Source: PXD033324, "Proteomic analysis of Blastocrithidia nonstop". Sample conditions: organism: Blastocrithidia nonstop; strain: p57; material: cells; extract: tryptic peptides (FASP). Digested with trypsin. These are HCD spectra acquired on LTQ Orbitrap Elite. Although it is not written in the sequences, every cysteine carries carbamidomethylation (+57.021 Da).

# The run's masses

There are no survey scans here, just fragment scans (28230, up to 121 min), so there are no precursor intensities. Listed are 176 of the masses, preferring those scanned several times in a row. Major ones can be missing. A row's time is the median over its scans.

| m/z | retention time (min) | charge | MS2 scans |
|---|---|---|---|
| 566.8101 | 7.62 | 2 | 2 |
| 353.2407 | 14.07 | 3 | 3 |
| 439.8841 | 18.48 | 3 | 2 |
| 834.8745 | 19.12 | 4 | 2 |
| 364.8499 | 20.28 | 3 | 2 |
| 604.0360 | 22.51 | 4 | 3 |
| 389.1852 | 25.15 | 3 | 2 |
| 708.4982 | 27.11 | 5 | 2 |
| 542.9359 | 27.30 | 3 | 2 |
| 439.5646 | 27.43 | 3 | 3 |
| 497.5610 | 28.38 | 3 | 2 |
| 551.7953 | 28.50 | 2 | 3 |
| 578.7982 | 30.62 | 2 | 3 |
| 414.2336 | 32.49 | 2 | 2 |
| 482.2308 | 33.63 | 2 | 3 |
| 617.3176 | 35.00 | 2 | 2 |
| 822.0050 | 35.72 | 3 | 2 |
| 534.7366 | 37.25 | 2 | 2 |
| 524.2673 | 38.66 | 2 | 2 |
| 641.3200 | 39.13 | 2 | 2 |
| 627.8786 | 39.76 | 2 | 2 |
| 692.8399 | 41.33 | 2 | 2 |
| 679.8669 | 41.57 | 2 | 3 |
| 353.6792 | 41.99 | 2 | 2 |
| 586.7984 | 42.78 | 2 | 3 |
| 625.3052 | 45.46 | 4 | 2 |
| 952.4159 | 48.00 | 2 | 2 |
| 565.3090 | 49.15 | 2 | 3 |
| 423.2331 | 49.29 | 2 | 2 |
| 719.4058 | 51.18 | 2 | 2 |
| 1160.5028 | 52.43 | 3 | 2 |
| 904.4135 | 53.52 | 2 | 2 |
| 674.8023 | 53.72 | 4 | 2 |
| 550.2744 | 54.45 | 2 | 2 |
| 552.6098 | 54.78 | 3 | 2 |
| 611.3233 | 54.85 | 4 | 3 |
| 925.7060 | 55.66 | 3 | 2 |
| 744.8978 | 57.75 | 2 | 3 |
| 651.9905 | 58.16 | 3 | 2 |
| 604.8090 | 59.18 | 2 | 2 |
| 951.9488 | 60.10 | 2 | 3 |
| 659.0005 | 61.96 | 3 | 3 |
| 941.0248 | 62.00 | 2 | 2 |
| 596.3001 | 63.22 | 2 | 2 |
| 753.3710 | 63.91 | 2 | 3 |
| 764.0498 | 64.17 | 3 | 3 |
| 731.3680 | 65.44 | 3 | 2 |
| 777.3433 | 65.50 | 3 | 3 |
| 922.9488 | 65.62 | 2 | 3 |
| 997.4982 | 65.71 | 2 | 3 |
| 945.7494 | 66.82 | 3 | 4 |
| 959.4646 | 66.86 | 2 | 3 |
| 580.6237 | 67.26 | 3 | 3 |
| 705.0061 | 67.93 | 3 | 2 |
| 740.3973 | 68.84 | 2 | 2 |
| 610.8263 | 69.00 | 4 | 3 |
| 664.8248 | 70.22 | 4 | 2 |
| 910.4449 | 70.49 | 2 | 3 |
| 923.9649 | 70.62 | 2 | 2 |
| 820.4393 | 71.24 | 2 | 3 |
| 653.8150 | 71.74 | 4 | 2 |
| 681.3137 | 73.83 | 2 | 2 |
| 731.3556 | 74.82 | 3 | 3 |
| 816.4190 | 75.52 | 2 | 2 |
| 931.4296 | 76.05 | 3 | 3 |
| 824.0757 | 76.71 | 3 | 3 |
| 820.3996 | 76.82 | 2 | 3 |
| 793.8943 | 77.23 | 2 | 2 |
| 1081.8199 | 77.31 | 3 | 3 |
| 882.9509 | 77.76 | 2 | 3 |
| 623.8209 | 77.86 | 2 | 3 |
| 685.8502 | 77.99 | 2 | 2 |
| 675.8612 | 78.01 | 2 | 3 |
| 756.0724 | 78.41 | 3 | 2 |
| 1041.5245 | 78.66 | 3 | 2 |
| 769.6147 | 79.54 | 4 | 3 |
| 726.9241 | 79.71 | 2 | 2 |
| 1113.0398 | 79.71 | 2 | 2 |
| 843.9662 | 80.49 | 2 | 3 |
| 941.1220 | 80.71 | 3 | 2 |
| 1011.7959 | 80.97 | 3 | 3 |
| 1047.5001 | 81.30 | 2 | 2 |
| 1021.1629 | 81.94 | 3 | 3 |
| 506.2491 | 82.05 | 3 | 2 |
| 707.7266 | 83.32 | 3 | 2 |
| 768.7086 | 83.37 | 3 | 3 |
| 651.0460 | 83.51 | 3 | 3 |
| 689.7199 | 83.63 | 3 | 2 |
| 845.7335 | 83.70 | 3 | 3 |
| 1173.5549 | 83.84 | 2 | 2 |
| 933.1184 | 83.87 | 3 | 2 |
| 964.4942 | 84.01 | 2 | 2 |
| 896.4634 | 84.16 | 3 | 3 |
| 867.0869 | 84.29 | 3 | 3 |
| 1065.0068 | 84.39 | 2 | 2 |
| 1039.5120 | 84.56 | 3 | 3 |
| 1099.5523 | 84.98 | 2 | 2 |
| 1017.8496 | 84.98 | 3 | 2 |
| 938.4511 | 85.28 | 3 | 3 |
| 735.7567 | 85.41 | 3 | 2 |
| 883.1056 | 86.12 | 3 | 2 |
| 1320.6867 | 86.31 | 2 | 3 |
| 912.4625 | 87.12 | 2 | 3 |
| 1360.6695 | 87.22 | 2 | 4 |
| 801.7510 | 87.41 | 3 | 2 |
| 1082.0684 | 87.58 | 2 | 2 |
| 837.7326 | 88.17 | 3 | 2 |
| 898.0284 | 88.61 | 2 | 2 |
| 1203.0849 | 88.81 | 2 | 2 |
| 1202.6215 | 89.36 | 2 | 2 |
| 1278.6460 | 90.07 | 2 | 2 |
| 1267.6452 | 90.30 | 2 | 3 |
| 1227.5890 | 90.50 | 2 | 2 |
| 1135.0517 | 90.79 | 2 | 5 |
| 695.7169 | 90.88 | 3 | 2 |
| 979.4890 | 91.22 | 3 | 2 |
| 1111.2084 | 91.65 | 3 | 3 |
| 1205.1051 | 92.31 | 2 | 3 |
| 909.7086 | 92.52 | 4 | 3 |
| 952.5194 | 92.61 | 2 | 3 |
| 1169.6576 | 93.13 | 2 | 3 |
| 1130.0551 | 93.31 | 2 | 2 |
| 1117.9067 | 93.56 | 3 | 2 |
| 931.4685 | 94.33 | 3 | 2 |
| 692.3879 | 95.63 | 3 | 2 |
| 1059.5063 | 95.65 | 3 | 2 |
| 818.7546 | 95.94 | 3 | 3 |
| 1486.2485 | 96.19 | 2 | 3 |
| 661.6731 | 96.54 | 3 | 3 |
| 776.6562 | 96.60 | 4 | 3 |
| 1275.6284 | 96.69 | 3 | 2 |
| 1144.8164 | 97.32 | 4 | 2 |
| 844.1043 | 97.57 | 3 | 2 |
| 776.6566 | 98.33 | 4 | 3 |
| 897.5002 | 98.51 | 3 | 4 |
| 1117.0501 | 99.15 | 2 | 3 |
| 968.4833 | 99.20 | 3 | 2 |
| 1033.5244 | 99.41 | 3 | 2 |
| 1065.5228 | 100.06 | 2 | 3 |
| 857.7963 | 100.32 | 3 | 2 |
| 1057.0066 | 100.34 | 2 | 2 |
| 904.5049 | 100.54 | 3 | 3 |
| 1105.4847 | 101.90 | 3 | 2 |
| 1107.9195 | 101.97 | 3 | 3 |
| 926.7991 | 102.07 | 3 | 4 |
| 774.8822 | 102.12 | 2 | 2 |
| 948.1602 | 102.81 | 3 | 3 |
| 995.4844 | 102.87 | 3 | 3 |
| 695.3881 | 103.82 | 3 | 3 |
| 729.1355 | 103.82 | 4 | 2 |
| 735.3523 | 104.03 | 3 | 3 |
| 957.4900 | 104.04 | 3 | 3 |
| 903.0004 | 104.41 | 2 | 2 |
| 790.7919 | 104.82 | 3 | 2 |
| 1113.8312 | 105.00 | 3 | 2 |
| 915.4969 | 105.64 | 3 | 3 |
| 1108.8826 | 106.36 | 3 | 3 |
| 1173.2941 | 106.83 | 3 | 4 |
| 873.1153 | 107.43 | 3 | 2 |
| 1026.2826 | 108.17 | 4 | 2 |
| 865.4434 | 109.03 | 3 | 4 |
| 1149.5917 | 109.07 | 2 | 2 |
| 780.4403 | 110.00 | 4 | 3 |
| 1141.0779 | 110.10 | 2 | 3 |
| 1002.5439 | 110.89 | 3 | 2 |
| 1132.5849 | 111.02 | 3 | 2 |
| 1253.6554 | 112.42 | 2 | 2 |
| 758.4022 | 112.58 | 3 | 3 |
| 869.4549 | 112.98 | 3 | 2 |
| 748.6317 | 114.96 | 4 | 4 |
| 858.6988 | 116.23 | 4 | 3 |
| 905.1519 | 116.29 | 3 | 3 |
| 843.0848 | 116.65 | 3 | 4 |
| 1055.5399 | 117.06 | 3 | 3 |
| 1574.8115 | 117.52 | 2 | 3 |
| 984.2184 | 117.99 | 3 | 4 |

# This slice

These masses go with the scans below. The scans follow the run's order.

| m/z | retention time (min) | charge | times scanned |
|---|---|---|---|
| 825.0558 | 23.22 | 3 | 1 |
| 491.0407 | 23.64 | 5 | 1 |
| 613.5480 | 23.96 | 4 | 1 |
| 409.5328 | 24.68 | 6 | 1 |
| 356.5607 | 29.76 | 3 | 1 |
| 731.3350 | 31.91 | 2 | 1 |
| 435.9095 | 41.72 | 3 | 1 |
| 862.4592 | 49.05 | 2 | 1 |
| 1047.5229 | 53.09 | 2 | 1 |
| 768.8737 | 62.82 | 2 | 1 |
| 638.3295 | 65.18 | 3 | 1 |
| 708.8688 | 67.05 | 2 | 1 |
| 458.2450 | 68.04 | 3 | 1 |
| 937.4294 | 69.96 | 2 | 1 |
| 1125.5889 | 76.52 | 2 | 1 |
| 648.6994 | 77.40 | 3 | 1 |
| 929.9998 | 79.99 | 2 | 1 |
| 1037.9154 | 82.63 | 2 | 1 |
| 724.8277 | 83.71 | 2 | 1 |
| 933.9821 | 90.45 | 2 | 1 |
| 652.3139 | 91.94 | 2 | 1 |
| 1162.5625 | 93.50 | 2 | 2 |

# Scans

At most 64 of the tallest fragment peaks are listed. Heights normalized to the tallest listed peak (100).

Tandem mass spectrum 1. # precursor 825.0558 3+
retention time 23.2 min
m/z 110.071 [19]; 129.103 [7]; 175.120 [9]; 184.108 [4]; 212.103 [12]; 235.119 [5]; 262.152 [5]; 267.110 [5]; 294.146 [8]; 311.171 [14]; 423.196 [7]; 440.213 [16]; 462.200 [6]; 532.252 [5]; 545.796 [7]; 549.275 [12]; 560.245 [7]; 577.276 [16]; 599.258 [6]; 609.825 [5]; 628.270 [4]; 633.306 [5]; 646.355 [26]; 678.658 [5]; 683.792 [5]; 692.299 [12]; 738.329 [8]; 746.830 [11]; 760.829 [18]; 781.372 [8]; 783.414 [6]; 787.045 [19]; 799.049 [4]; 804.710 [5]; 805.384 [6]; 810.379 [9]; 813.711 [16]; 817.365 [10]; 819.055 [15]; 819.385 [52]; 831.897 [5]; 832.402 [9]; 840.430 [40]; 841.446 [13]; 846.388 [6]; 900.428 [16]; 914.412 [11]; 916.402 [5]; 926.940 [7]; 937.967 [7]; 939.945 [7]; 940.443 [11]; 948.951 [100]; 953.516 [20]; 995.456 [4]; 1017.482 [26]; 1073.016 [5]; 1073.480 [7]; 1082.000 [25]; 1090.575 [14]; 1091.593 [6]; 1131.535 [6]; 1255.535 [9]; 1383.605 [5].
Best hit: no confident match

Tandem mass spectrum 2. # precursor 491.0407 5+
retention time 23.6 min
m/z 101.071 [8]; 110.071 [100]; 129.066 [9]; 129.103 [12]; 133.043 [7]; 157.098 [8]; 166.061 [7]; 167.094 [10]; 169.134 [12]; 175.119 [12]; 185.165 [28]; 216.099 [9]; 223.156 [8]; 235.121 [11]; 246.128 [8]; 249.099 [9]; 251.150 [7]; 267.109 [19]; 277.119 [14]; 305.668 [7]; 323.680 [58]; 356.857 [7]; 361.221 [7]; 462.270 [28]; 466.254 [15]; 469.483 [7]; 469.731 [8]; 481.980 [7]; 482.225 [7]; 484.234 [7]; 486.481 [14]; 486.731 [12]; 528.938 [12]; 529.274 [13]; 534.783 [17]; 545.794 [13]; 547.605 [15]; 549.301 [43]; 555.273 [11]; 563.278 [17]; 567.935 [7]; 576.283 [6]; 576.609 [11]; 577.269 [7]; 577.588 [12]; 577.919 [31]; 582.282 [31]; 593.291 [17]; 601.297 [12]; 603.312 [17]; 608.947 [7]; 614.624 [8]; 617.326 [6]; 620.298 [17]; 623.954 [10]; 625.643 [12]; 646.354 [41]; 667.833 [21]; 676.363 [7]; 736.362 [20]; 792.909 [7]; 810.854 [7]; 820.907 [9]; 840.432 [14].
Best hit: NPVEHPHGGGNHQHIGHPSTVSR (confidence 90%)
Interpreted peaks:
- y1, 175.119
- y3, 361.221
- y4, 462.270
- y5, 549.301
- y6, 646.354
- y6++, 323.680
- y8, 840.432
- y10++, 545.794
- y16++, 820.907
- y16+++, 547.605
- y17+++, 593.291
- y18+++, 625.643
- b5, 577.269
- internal HI-CO, 223.156
- internal HP, 235.121
- internal EH-H2O, 249.099
- internal HI, 251.150
- internal EH, 267.109
- Q immonium, 101.071
- H immonium, 110.071

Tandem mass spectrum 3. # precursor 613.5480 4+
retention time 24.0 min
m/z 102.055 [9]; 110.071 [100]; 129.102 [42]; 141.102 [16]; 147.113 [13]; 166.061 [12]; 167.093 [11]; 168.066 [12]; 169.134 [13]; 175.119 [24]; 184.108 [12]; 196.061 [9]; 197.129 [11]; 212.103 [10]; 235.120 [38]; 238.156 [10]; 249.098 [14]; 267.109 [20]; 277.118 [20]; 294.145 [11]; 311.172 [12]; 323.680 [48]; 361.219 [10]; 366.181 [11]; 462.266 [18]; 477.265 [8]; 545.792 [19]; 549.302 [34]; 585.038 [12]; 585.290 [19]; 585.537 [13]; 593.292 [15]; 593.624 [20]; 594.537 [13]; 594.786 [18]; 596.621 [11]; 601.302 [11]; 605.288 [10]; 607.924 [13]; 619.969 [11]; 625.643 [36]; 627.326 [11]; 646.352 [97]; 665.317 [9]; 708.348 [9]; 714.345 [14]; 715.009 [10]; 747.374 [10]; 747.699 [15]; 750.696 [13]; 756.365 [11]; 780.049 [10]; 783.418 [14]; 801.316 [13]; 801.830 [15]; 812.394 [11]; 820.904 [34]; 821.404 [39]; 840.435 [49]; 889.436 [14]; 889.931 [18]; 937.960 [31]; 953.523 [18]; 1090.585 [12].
Same neutral mass as scan 2, in a different charge state and at about the same time. Shared peaks include that scan's y5, y6, y6++, y8, y10++, y16++, y17+++ and y18+++.
Best hit: NPVEHPHGGGNHQHIGHPSTVSR (confidence 99%)
Interpreted peaks:
- y1, 175.119
- y3, 361.219
- y4, 462.266
- y5, 549.302
- y6, 646.352
- y6++, 323.680
- y7, 783.418
- y8, 840.435
- y9, 953.523
- y9++, 477.265
- y10, 1090.585
- y10++, 545.792
- y16++, 820.904
- y17++, 889.436
- y17+++, 593.292
- y18++, 937.960
- y18+++, 625.643
- y20+++, 714.345
- y21+++, 747.374
- y22++++, 585.038
- b2, 212.103
- b3, 311.172
- y11-NH3++, 601.302
- y16-NH3++, 812.394
- b3-NH3, 294.145
- a2, 184.108
- internal PV-CO, 169.134
- internal PV, 197.129
- internal HP, 235.120
- internal EH-H2O, 249.098
- internal EH, 267.109
- internal VEH, 366.181
- E immonium, 102.055
- H immonium, 110.071
- y22++++ isotope, 585.290
- y22++++ 2nd isotope, 585.537
- y17+++ isotope, 593.624
- y16++ isotope, 821.404
- y17++ isotope, 889.931

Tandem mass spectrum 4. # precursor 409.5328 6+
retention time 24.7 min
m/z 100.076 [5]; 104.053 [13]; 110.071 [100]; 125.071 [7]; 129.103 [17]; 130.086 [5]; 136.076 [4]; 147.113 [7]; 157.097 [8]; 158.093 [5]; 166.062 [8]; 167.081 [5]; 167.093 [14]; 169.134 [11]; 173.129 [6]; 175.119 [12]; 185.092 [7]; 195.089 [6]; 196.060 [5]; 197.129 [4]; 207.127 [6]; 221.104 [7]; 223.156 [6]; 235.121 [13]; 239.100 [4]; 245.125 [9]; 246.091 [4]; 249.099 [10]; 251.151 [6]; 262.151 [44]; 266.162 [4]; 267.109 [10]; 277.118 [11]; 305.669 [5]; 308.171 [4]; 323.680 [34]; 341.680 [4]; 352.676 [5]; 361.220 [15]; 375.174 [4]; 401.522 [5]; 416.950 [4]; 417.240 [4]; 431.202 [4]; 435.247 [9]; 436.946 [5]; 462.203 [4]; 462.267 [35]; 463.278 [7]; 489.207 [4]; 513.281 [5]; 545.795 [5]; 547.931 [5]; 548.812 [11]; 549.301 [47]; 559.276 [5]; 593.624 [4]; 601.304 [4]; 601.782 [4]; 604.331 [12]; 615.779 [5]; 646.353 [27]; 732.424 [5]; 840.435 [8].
Compared with scan 2, the neutral mass is about 0.99 Da heavier. Shared peaks include scan 2's y1, y3, y4, y5, y6, y6++, y8 and y10++.
Best hit: N[Deamidated]PVEHPHGGGNHQHIGHPSTVSR (confidence 65%); or NPVEHPHGGGN[Deamidated]HQHIGHPSTVSR (confidence 15%); or anything else (confidence 20%)
The fragments leave the site open.
Interpreted peaks for the leading candidate:
- y1, 175.119
- y2, 262.151
- y3, 361.220
- y4, 462.267
- y5, 549.301
- y6, 646.353
- y6++, 323.680
- y8, 840.435
- y10++, 545.795
- y1-NH3, 158.093
- y2-NH3, 245.125
- y11-NH3++, 601.304
- b2-NH3, 196.060
- a2, 185.092
- internal HG-CO, 167.093
- internal PV-CO, 169.134
- internal HG, 195.089
- internal PV, 197.129
- internal HI-CO, 223.156
- internal HP, 235.121
- internal EH-H2O, 249.099
- internal HI, 251.151
- internal EH, 267.109
- internal HIG, 308.171
- H immonium, 110.071

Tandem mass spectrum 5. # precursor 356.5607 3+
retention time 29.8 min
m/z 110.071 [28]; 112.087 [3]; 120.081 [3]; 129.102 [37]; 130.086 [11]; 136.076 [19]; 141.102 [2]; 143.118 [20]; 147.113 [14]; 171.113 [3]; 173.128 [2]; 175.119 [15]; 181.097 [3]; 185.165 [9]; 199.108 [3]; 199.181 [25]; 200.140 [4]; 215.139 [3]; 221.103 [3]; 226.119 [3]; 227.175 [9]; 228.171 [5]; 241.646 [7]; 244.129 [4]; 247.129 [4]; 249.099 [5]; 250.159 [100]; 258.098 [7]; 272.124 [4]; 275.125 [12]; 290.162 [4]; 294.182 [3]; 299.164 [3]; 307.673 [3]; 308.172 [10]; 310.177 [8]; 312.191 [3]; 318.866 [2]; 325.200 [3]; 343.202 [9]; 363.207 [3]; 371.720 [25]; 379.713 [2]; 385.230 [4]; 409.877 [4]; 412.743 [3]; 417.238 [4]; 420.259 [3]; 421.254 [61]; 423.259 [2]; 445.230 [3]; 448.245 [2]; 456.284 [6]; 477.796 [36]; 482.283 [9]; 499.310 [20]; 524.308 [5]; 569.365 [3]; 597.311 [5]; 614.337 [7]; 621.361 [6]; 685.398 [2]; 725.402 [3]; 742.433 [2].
Best hit: LLVKDPARR (confidence 99%)
Interpreted peaks:
- y1, 175.119
- y4, 499.310
- y4++, 250.159
- y5, 614.337
- y5++, 307.673
- y6, 742.433
- y6++, 371.720
- y7++, 421.254
- y8++, 477.796
- y8+++, 318.866
- b2, 227.175
- b5, 569.365
- y3-NH3, 385.230
- y4-NH3, 482.283
- y4-NH3++, 241.646
- y5-NH3, 597.311
- y6-NH3, 725.402
- y6-NH3++, 363.207
- y7-NH3++, 412.743
- b6-NH3++, 325.200
- a2, 199.181
- internal VK, 228.171
- internal KD, 244.129
- internal LVKD, 456.284
- R-NH3 immonium, 112.087
Likely also present: GLHHPTLYK (3+, m/z 355.87): y1 147.113, b2 171.113, b3 308.172, y2 310.177, y3 423.259, b4 445.230, y4 524.308, y5 621.361

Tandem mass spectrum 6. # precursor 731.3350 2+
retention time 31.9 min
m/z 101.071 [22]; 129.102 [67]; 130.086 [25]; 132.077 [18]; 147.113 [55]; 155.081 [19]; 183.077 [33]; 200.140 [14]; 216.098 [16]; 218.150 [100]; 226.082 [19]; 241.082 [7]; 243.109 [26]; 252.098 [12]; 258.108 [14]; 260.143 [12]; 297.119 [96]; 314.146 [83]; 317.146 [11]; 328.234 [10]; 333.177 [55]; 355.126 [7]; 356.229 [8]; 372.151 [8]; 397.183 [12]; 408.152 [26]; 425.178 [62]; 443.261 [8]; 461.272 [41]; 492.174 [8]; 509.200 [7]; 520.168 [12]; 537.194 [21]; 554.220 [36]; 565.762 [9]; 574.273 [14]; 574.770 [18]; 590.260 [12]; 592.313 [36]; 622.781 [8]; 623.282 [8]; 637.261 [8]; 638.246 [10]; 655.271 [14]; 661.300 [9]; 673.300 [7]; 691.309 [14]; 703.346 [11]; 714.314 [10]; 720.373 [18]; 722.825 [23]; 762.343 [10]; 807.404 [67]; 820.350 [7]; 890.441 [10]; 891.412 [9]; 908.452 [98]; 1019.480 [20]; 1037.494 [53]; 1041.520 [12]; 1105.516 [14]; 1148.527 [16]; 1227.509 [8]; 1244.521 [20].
Best hit: [Gln->pyro-Glu]-QANQETSQMKDAK (confidence 99%)
Interpreted peaks:
- y1, 147.113
- y2, 218.150
- y3, 333.177
- y4, 461.272
- y5, 592.313
- y6, 720.373
- y7, 807.404
- y8, 908.452
- y9, 1037.494
- b2, 183.077
- b3, 297.119
- b4, 425.178
- b5, 554.220
- b6, 655.271
- b11, 1244.521
- y1-H2O, 129.102
- y1-NH3, 130.086
- y2-H2O, 200.140
- y4-H2O, 443.261
- y6-NH3, 703.346
- y8-H2O, 890.441
- y9-H2O, 1019.480
- y10-NH3, 1148.527
- y10-H2O++, 574.273
- y10-NH3++, 574.770
- b4-NH3, 408.152
- b5-NH3, 537.194
- b6-H2O, 637.261
- b6-NH3, 638.246
- a2, 155.081
- a4, 397.183
- prec-NH3++, 722.825
- internal SQ, 216.098
- internal NQ, 243.109
- internal QE, 258.108
- internal MK, 260.143
- internal ANQ, 314.146
- internal TSQ, 317.146
- internal NQE, 372.151
- Q immonium, 101.071

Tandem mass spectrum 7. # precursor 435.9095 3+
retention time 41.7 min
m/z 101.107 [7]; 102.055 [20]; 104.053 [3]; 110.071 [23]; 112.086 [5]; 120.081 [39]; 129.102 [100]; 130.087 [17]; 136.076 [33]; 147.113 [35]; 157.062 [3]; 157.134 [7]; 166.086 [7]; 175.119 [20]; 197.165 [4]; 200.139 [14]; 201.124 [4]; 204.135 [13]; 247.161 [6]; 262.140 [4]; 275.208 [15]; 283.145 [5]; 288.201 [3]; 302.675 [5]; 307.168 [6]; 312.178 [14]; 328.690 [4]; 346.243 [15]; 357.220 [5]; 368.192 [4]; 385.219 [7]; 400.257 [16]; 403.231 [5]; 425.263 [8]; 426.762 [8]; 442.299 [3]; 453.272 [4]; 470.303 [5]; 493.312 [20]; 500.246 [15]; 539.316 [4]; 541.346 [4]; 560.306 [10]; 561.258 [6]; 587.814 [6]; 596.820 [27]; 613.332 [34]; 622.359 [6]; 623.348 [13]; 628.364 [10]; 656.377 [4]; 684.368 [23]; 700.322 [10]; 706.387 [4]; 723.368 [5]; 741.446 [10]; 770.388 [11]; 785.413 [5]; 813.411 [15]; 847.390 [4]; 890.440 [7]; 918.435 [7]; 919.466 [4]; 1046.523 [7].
Best hit: LDRLDAEFAKK (confidence 99%)
Interpreted peaks:
- y1, 147.113
- y2, 275.208
- y3, 346.243
- y4, 493.312
- y4++, 247.161
- y5, 622.359
- y10++, 596.820
- b3, 385.219
- b5, 613.332
- b5++, 307.168
- b6, 684.368
- b7, 813.411
- y1-H2O, 129.102
- y1-NH3, 130.087
- y5-H2O++, 302.675
- y10-H2O++, 587.814
- b3-NH3, 368.192
- a2, 201.124
- a3, 357.220
- a6, 656.377
- a7, 785.413
- internal DRLD, 500.246
- K immonium, 101.107
- E immonium, 102.055
- R-NH3 immonium, 112.086
- F immonium, 120.081

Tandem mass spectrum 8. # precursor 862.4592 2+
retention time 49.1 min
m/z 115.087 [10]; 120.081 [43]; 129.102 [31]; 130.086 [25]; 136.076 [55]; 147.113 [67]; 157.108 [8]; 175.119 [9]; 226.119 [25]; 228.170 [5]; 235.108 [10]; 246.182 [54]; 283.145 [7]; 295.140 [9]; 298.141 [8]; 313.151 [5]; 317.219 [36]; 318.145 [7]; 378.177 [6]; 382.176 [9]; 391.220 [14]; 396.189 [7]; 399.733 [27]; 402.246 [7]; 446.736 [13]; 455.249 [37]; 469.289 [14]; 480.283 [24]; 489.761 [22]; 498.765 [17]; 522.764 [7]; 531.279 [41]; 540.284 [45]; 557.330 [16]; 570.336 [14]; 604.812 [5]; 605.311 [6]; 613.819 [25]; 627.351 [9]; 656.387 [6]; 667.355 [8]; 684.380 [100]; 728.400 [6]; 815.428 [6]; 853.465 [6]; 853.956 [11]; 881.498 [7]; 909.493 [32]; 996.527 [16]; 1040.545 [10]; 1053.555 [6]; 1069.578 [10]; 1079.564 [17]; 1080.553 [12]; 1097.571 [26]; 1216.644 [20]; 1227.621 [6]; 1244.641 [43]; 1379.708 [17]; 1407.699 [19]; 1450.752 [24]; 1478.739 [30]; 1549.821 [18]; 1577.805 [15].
Best hit: RQAITNPQSTFYAVK (confidence 99%)
Interpreted peaks:
- y1, 147.113
- y2, 246.182
- y3, 317.219
- y4, 480.283
- y5, 627.351
- y6, 728.400
- y7, 815.428
- y9, 1040.545
- b4, 469.289
- b5, 570.336
- b6, 684.380
- b7++, 391.220
- b8, 909.493
- b8++, 455.249
- b9, 996.527
- b9++, 498.765
- b10, 1097.571
- b11, 1244.641
- b12, 1407.699
- b13, 1478.739
- b14, 1577.805
- y1-H2O, 129.102
- y1-NH3, 130.086
- y2-H2O, 228.170
- b6-NH3, 667.355
- b8-NH3++, 446.736
- b9-H2O++, 489.761
- b10-H2O, 1079.564
- b10-NH3, 1080.553
- b10-H2O++, 540.284
- b11-NH3, 1227.621
- b11-H2O++, 613.819
- a6, 656.387
- a8, 881.498
- a10, 1069.578
- a11, 1216.644
- a12, 1379.708
- a13, 1450.752
- a14, 1549.821
- prec-NH3++, 853.956
- internal PQ, 226.119
- internal YA, 235.108
- internal TNP-H2O, 295.140
- internal TNP, 313.151
- internal FYA, 382.176
- F immonium, 120.081
- Y immonium, 136.076

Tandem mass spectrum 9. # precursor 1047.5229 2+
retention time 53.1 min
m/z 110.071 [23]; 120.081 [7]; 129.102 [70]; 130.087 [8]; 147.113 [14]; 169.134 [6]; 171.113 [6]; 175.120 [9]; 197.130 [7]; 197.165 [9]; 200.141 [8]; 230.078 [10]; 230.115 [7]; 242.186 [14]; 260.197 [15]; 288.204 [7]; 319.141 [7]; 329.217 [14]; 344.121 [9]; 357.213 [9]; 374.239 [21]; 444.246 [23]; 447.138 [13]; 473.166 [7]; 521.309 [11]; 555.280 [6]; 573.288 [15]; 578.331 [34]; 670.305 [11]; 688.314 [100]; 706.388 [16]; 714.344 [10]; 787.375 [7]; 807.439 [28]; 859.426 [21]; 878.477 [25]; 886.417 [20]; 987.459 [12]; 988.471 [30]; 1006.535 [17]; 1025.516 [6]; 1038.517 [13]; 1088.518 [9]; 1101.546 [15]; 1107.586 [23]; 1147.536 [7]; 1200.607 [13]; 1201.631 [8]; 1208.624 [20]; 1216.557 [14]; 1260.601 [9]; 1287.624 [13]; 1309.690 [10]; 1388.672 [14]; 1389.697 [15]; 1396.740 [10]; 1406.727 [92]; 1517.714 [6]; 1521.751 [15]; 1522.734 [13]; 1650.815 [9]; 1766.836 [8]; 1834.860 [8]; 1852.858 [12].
Best hit: KLSDEDPTTTQATQGFNIK (confidence 99%)
Interpreted peaks:
- y1, 147.113
- y2, 260.197
- y3, 374.239
- y4, 521.309
- y5, 578.331
- y6, 706.388
- y7, 807.439
- y8, 878.477
- y9, 1006.535
- y10, 1107.586
- y11, 1208.624
- y12, 1309.690
- y13, 1406.727
- y14, 1521.751
- y15, 1650.815
- y17, 1852.858
- b2, 242.186
- b3, 329.217
- b4, 444.246
- b5, 573.288
- b6, 688.314
- b8, 886.417
- b9, 987.459
- b10, 1088.518
- b11, 1216.557
- b12, 1287.624
- b13, 1388.672
- b15++, 787.375
- b17, 1834.860
- y1-H2O, 129.102
- y1-NH3, 130.087
- y3-NH3, 357.213
- y13-NH3, 1389.697
- b5-H2O, 555.280
- b6-H2O, 670.305
- prec-H2O++, 1038.517
- internal TQ, 230.115
- internal GFN, 319.141
- internal SDED, 447.138
- F immonium, 120.081

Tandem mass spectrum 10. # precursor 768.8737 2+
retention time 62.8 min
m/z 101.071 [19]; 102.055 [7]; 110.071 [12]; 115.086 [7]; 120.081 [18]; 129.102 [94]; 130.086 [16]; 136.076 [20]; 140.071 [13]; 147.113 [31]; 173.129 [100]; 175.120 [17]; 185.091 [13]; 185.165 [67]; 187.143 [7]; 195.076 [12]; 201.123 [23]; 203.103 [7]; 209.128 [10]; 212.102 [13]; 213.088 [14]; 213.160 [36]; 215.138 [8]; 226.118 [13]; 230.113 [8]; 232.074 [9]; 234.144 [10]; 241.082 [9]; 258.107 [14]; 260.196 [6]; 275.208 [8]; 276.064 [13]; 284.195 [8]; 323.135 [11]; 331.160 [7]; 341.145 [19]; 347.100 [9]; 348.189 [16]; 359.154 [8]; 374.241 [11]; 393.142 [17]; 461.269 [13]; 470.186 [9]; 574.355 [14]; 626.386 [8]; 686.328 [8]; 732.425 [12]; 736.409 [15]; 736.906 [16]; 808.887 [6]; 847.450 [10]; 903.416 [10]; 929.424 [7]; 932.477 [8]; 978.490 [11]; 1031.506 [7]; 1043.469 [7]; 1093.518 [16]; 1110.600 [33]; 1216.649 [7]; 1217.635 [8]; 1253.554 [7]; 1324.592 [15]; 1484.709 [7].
Best hit: LVACDMDGTLLNSK (confidence 99%)
Interpreted peaks:
- y1, 147.113
- y2, 234.144
- y3, 348.189
- y4, 461.269
- y5, 574.355
- y7, 732.425
- y8, 847.450
- y9, 978.490
- y10, 1093.518
- y11, 1253.554
- y12, 1324.592
- b2, 213.160
- b3, 284.195
- y1-H2O, 129.102
- y1-NH3, 130.086
- y3-NH3, 331.160
- a2, 185.165
- internal ACD, 347.100

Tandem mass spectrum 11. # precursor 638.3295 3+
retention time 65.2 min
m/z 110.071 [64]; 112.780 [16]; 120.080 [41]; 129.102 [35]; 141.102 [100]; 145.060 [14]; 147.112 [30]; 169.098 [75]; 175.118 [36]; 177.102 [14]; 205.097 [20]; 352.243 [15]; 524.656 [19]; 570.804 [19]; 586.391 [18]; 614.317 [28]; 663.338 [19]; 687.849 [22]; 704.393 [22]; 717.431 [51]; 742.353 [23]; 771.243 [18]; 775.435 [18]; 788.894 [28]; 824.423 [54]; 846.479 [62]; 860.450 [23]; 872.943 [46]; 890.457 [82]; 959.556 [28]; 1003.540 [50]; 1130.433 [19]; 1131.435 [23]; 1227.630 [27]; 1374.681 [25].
Best hit: PAPATTFSHLDATTVLDR (confidence 99%)
Interpreted peaks:
- y1, 175.118
- y6, 704.393
- y7, 775.435
- y8, 890.457
- y9, 1003.540
- y10++, 570.804
- y11, 1227.630
- y11++, 614.317
- y12, 1374.681
- y12++, 687.849
- y14++, 788.894
- y15++, 824.423
- y16++, 872.943
- b2, 169.098
- a2, 141.102
- H immonium, 110.071
- F immonium, 120.080

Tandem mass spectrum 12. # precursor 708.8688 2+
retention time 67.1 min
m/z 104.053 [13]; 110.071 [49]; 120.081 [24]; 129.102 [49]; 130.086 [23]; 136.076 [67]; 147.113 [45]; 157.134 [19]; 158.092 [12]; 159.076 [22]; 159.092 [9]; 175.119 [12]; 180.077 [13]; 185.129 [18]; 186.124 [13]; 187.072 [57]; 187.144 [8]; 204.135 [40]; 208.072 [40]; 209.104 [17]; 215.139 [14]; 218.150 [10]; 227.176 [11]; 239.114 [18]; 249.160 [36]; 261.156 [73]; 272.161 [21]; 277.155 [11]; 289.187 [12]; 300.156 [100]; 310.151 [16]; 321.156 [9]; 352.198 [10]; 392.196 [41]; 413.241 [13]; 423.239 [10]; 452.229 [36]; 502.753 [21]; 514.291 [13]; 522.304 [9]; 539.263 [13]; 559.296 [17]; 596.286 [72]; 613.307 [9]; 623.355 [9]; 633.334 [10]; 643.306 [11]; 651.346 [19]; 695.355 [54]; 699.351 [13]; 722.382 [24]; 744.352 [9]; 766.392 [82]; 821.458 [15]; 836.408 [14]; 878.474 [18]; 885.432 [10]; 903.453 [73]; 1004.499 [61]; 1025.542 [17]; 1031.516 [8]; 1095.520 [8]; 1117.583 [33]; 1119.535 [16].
Best hit: DAILTHAVGFMGGK (confidence 99%)
Interpreted peaks:
- y1, 147.113
- y2, 204.135
- y3, 261.156
- y4, 392.196
- y5, 539.263
- y6, 596.286
- y7, 695.355
- y8, 766.392
- y9, 903.453
- y9++, 452.229
- y10, 1004.499
- y10++, 502.753
- y11, 1117.583
- y11++, 559.296
- b2, 187.072
- b3, 300.156
- b4, 413.241
- b5, 514.291
- b6, 651.346
- b7, 722.382
- b8, 821.458
- b9, 878.474
- b10, 1025.542
- y1-H2O, 129.102
- y1-NH3, 130.086
- y2-H2O, 186.124
- b6-H2O, 633.334
- a2, 159.076
- a3, 272.161
- a6, 623.355
- internal AI-CO, 157.134
- internal AI, 185.129
- internal LT-CO, 187.144
- internal HA, 209.104
- internal LT, 215.139
- internal IL, 227.176
- internal TH, 239.114
- internal THA, 310.151
- internal LTH, 352.198
- internal LTHA, 423.239
- M immonium, 104.053
- H immonium, 110.071
- F immonium, 120.081

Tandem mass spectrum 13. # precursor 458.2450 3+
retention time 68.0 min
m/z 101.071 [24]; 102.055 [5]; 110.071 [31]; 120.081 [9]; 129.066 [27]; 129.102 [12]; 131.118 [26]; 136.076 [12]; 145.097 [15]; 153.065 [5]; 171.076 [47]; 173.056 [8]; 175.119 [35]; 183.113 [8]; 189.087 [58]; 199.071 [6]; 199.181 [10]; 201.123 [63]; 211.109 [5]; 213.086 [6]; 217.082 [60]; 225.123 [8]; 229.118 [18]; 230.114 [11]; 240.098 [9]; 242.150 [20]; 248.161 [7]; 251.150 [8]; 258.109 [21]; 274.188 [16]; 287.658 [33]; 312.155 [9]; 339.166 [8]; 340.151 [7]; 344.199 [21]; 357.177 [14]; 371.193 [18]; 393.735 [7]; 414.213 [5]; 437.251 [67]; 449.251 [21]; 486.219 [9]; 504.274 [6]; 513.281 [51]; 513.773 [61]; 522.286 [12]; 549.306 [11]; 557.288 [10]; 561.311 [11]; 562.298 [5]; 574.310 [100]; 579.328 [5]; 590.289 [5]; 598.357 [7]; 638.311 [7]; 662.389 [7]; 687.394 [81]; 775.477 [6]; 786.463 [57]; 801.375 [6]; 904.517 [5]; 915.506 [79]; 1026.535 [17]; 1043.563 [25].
Best hit: TDLQEVLHYVR (confidence 99%)
Interpreted peaks:
- y1, 175.119
- y2, 274.188
- y3, 437.251
- y4, 574.310
- y4++, 287.658
- y5, 687.394
- y5++, 344.199
- y6, 786.463
- y6++, 393.735
- y7, 915.506
- y8, 1043.563
- y8++, 522.286
- b2, 217.082
- y4-NH3, 557.288
- y7-H2O++, 449.251
- y8-NH3, 1026.535
- y8-H2O++, 513.281
- y8-NH3++, 513.773
- b2-H2O, 199.071
- b3-H2O, 312.155
- a2, 189.087
- internal DL-CO, 201.123
- internal DL, 229.118
- internal QE-CO, 230.114
- internal QE-H2O, 240.098
- internal LQ, 242.150
- internal LH, 251.150
- internal QE, 258.109
- internal DLQ, 357.177
- internal LQE, 371.193
- internal LHY, 414.213
- internal DLQE, 486.219
- Q immonium, 101.071
- E immonium, 102.055
- H immonium, 110.071
- Y immonium, 136.076

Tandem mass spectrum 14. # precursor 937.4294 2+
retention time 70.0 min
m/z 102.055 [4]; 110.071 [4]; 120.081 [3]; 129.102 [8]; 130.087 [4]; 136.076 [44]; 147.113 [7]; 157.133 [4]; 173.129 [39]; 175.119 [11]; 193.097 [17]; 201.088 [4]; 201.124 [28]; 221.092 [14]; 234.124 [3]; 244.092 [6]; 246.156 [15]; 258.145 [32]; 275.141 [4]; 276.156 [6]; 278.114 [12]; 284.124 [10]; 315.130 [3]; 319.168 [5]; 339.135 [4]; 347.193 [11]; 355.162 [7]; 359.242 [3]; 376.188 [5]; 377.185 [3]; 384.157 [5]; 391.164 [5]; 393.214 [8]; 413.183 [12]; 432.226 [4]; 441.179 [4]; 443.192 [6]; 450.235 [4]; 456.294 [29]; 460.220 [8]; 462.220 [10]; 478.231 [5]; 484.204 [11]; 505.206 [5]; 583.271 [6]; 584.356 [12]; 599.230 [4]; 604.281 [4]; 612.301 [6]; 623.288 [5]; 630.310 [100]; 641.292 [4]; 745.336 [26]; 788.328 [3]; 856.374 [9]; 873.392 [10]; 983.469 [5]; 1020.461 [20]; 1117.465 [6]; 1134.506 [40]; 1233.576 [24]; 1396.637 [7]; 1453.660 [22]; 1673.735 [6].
Best hit: SLGYGYVNFQDPADAEK (confidence 99%)
Interpreted peaks:
- y1, 147.113
- y2, 276.156
- y3, 347.193
- y4, 462.220
- y6, 630.310
- y7, 745.336
- y8, 873.392
- y9, 1020.461
- y10, 1134.506
- y11, 1233.576
- y12, 1396.637
- y13, 1453.660
- y15, 1673.735
- b2, 201.124
- b3, 258.145
- b5, 478.231
- b6, 641.292
- y1-H2O, 129.102
- y1-NH3, 130.087
- y6-H2O, 612.301
- y8-NH3, 856.374
- b5-H2O, 460.220
- b6-H2O, 623.288
- b9-H2O, 983.469
- a2, 173.129
- a5, 450.235
- internal GY-CO, 193.097
- internal AE, 201.088
- internal GY, 221.092
- internal QD, 244.092
- internal GYG, 278.114
- internal DPA, 284.124
- internal PADA, 355.162
- internal YVN, 377.185
- internal YGY, 384.157
- internal FQD, 391.164
- internal GYGY, 441.179
- internal PADAE, 484.204
- internal NFQD, 505.206
- E immonium, 102.055
- F immonium, 120.081
- Y immonium, 136.076

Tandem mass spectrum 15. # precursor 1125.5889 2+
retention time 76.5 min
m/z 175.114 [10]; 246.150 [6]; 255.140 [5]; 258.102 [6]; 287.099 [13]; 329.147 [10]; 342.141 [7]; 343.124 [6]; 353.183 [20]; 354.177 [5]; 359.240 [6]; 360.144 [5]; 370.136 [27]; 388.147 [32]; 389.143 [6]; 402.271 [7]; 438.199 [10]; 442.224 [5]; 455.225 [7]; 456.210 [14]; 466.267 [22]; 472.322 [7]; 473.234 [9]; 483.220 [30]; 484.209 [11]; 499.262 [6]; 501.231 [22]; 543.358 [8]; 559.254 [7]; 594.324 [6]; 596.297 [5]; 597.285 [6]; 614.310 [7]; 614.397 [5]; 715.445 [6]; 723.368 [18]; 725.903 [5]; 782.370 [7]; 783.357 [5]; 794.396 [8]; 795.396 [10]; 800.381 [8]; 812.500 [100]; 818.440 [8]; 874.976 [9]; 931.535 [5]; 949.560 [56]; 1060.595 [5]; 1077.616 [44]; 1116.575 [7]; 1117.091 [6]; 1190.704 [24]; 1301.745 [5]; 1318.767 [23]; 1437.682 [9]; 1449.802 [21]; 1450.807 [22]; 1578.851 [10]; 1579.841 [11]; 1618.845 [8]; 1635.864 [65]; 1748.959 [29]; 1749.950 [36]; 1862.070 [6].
Best hit: DGNTLLGEMQIQHPTAALIAR picked at isotope +1 (confidence 99%)
Interpreted peaks:
- y3, 359.240
- y4, 472.322
- y5, 543.358
- y6, 614.397
- y7, 715.445
- y8, 812.500
- y9, 949.560
- y10, 1077.616
- y11, 1190.704
- y12, 1318.767
- y13, 1449.802
- y14, 1578.851
- y15, 1635.864
- y15++, 818.440
- y16, 1748.959
- y16++, 874.976
- b3, 287.099
- b4, 388.147
- b5, 501.231
- b6, 614.310
- b8, 800.381
- b13, 1437.682
- y10-NH3, 1060.595
- y12-NH3, 1301.745
- y15-NH3, 1618.845
- b4-H2O, 370.136
- b5-H2O, 483.220
- b5-NH3, 484.209
- b6-H2O, 596.297
- b6-NH3, 597.285
- b8-H2O, 782.370
- b8-NH3, 783.357
- a5, 473.234
- prec-NH3++, 1116.575
- y13 isotope, 1450.807
- y14 isotope, 1579.841
- y16 isotope, 1749.950

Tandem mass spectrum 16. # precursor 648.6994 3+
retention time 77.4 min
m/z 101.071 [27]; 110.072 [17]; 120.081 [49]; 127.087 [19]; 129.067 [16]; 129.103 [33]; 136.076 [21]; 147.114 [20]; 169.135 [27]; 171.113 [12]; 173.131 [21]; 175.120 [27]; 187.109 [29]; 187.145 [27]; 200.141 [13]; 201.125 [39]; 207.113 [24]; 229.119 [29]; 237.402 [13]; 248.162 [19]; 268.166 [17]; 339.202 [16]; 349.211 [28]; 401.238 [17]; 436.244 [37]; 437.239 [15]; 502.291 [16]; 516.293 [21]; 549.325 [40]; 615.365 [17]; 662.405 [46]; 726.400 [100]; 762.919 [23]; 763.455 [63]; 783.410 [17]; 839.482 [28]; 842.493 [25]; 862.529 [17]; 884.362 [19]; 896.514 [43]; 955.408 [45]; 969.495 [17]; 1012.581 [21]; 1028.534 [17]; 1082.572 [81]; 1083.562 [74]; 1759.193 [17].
Best hit: IMRPLDLGADVTLISTTK (confidence 99%)
Interpreted peaks:
- y1, 147.114
- y2, 248.162
- y3, 349.211
- y4, 436.244
- y5, 549.325
- y6, 662.405
- y7, 763.455
- y8, 862.529
- b3, 401.238
- b6, 726.400
- b7, 839.482
- b8, 896.514
- b10, 1082.572
- y1-H2O, 129.103
- y10-NH3++, 516.293
- internal GA-CO, 101.071
- internal GA, 129.067
- internal LG, 171.113
- internal VT-CO, 173.131
- internal VT, 201.125
- internal LD, 229.119

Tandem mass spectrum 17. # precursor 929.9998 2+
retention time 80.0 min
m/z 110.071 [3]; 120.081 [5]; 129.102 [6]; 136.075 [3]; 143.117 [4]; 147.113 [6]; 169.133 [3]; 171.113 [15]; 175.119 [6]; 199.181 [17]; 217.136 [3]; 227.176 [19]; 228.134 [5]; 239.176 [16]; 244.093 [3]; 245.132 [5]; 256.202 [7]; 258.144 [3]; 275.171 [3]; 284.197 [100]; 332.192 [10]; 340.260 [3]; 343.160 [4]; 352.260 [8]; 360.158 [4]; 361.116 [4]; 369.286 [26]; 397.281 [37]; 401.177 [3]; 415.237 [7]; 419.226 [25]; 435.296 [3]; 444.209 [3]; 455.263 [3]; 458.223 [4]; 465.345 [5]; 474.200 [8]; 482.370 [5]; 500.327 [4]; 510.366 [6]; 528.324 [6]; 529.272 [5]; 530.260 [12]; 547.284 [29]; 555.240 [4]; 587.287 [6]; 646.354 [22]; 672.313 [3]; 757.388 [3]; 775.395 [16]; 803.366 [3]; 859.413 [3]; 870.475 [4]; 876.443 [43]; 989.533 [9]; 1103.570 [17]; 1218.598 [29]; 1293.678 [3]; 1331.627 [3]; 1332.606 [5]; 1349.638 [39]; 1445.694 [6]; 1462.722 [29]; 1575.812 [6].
Best hit: IGIILMDNITEVQSGQK (confidence 99%)
Interpreted peaks:
- y1, 147.113
- y2, 275.171
- y3, 332.192
- y4, 419.226
- y5, 547.284
- y6, 646.354
- y7, 775.395
- y8, 876.443
- y9, 989.533
- y10, 1103.570
- y11, 1218.598
- y12, 1349.638
- y13, 1462.722
- y14, 1575.812
- b2, 171.113
- b3, 284.197
- b4, 397.281
- b5, 510.366
- b8, 870.475
- y1-H2O, 129.102
- y2-NH3, 258.144
- y5-H2O, 529.272
- y5-NH3, 530.260
- y7-H2O, 757.388
- y8-NH3, 859.413
- y12-H2O, 1331.627
- y12-NH3, 1332.606
- y13-NH3, 1445.694
- a2, 143.117
- a3, 256.202
- a4, 369.286
- a5, 482.370
- internal II-CO, 199.181
- internal LM-CO, 217.136
- internal II, 227.176
- internal NI, 228.134
- internal LM, 245.132
- internal IIL, 340.260
- internal DNI, 343.160
- internal LMD, 360.158
- internal MDN, 361.116
- internal QSGQ, 401.177
- internal DNIT, 444.209
- internal NITE, 458.223
- internal LMDN, 474.200

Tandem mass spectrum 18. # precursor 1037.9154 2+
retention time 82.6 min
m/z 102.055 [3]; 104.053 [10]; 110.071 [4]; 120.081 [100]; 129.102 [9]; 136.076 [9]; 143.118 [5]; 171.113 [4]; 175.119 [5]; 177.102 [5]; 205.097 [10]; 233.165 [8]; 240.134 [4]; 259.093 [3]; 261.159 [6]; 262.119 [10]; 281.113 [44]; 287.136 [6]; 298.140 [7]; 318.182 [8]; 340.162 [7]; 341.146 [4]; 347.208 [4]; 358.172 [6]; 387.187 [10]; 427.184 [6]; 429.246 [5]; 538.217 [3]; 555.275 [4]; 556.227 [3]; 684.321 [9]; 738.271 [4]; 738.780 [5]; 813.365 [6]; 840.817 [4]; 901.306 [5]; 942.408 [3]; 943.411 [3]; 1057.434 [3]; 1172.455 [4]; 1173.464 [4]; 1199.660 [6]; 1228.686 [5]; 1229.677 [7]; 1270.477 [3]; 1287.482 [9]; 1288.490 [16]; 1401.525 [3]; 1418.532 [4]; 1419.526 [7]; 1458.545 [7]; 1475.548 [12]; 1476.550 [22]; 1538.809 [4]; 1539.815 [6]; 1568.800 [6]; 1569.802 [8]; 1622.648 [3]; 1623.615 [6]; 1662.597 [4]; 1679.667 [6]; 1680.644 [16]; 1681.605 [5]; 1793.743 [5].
Best hit: KEEPAEEEDDDMGFGLFD picked at isotope +2 (confidence 99%)
Interpreted peaks:
- y2, 281.113
- b3, 387.187
- b5, 555.275
- b6, 684.321
- b7, 813.365
- b8, 942.408
- b9, 1057.434
- b10, 1172.455
- b11, 1287.482
- b12, 1418.532
- b13, 1475.548
- b13++, 738.271
- b2-H2O, 240.134
- b11-NH3, 1270.477
- b13-NH3, 1458.545
- b15-NH3, 1662.597
- internal GL-CO, 143.118
- internal GL, 171.113
- internal GF-CO, 177.102
- internal GF, 205.097
- internal LF-CO, 233.165
- internal EE, 259.093
- internal LF, 261.159
- internal GFG, 262.119
- internal EPA, 298.140
- internal FGL, 318.182
- internal EEPA, 427.184
- internal PAEEE, 556.227
- E immonium, 102.055
- M immonium, 104.053
- F immonium, 120.081
- b8 isotope, 943.411
- b10 isotope, 1173.464
- b11 isotope, 1288.490
- b12 isotope, 1419.526
- b13 isotope, 1476.550

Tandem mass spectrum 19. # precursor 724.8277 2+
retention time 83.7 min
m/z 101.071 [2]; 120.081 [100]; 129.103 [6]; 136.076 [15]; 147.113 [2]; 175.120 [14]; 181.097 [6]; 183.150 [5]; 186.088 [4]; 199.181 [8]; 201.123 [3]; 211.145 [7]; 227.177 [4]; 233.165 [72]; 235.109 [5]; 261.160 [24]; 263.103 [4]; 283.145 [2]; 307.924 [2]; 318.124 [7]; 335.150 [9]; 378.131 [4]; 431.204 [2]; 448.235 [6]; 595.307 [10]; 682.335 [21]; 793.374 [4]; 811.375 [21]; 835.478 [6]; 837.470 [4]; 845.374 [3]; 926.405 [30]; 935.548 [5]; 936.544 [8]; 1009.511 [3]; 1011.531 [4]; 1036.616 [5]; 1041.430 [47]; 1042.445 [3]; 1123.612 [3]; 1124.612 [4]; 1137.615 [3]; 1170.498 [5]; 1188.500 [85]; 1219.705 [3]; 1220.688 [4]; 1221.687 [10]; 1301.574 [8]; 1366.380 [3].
Best hit: FLFDDESFICR (confidence 99%)
Interpreted peaks:
- y1, 175.120
- y2, 335.150
- y3, 448.235
- y4, 595.307
- y5, 682.335
- y6, 811.375
- y7, 926.405
- y8, 1041.430
- y9, 1188.500
- y10, 1301.574
- b2, 261.160
- y2-NH3, 318.124
- y3-NH3, 431.204
- y6-H2O, 793.374
- y9-H2O, 1170.498
- a2, 233.165
- internal SF, 235.109
- internal FD, 263.103
- internal FDD, 378.131
- F immonium, 120.081

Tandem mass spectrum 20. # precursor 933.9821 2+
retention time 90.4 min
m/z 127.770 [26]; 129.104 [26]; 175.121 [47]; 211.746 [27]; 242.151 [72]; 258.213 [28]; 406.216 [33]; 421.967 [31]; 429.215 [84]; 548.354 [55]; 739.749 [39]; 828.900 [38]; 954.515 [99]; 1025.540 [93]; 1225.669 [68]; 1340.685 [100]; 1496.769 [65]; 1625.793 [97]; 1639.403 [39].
Best hit: IQEGVDSLAGYADIFLR (confidence 99%)
Interpreted peaks:
- y1, 175.121
- y4, 548.354
- y8, 954.515
- y9, 1025.540
- y11, 1225.669
- y12, 1340.685
- y14, 1496.769
- y15, 1625.793
- b2, 242.151

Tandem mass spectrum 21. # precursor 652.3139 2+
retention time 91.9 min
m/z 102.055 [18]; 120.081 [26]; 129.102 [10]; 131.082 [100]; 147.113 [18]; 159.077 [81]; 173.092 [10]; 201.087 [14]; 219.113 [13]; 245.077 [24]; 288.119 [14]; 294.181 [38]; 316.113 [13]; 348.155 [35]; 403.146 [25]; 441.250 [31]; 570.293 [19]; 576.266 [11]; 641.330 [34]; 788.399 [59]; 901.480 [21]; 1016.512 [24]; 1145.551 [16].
Best hit: SAEDIFAEFFK (confidence 99%)
Interpreted peaks:
- y1, 147.113
- y2, 294.181
- y3, 441.250
- y4, 570.293
- y5, 641.330
- y6, 788.399
- y7, 901.480
- y8, 1016.512
- y9, 1145.551
- b2, 159.077
- b3, 288.119
- b4, 403.146
- y1-H2O, 129.102
- a2, 131.082
- internal AE-CO, 173.092
- internal AE, 201.087
- internal FA, 219.113
- internal ED, 245.077
- internal AED, 316.113
- internal FAE, 348.155
- E immonium, 102.055
- F immonium, 120.081

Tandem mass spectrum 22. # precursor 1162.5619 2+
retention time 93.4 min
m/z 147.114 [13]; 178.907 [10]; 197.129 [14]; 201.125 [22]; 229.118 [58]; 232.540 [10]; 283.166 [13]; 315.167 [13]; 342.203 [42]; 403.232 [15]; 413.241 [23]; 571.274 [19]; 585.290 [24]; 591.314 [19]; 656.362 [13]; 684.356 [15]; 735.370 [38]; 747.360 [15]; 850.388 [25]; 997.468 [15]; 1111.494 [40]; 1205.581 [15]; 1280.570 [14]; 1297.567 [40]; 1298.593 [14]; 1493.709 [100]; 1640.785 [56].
Best hit: DLLAN[Deamidated]GVFPVWNFDGSSTGQAK (confidence 90%)
Interpreted peaks:
- y1, 147.114
- y4, 403.232
- y6, 591.314
- y8, 735.370
- y9, 850.388
- y10, 997.468
- y11, 1111.494
- y12, 1297.567
- y14, 1493.709
- y14++, 747.360
- y15, 1640.785
- b2, 229.118
- b3, 342.203
- b4, 413.241
- b6, 585.290
- b7, 684.356
- y12-NH3, 1280.570
- a2, 201.125
- a7, 656.362
- internal PV, 197.129

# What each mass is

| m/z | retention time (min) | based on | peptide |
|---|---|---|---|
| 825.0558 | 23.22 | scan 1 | unlabelled |
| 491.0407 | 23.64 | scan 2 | NPVEHPHGGGNHQHIGHPSTVSR |
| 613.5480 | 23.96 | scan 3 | NPVEHPHGGGNHQHIGHPSTVSR |
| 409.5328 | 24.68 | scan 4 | N[Deamidated]PVEHPHGGGNHQHIGHPSTVSR (uncertain) |
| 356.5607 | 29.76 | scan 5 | LLVKDPARR |
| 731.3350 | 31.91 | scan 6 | [Gln->pyro-Glu]-QANQETSQMKDAK |
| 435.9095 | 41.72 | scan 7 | LDRLDAEFAKK |
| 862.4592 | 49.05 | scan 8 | RQAITNPQSTFYAVK |
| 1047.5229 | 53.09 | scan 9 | KLSDEDPTTTQATQGFNIK |
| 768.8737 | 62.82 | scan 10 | LVACDMDGTLLNSK |
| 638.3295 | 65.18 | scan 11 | PAPATTFSHLDATTVLDR |
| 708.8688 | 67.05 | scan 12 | DAILTHAVGFMGGK |
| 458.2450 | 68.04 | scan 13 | TDLQEVLHYVR |
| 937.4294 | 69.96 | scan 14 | SLGYGYVNFQDPADAEK |
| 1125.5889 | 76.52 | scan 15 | DGNTLLGEMQIQHPTAALIAR picked at isotope +1 |
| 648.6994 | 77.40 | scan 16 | IMRPLDLGADVTLISTTK |
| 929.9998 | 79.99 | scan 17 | IGIILMDNITEVQSGQK |
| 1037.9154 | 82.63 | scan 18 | KEEPAEEEDDDMGFGLFD picked at isotope +2 |
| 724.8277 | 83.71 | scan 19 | FLFDDESFICR |
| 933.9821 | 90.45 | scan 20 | IQEGVDSLAGYADIFLR |
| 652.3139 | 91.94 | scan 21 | SAEDIFAEFFK |
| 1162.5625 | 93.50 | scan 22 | DLLAN[Deamidated]GVFPVWNFDGSSTGQAK |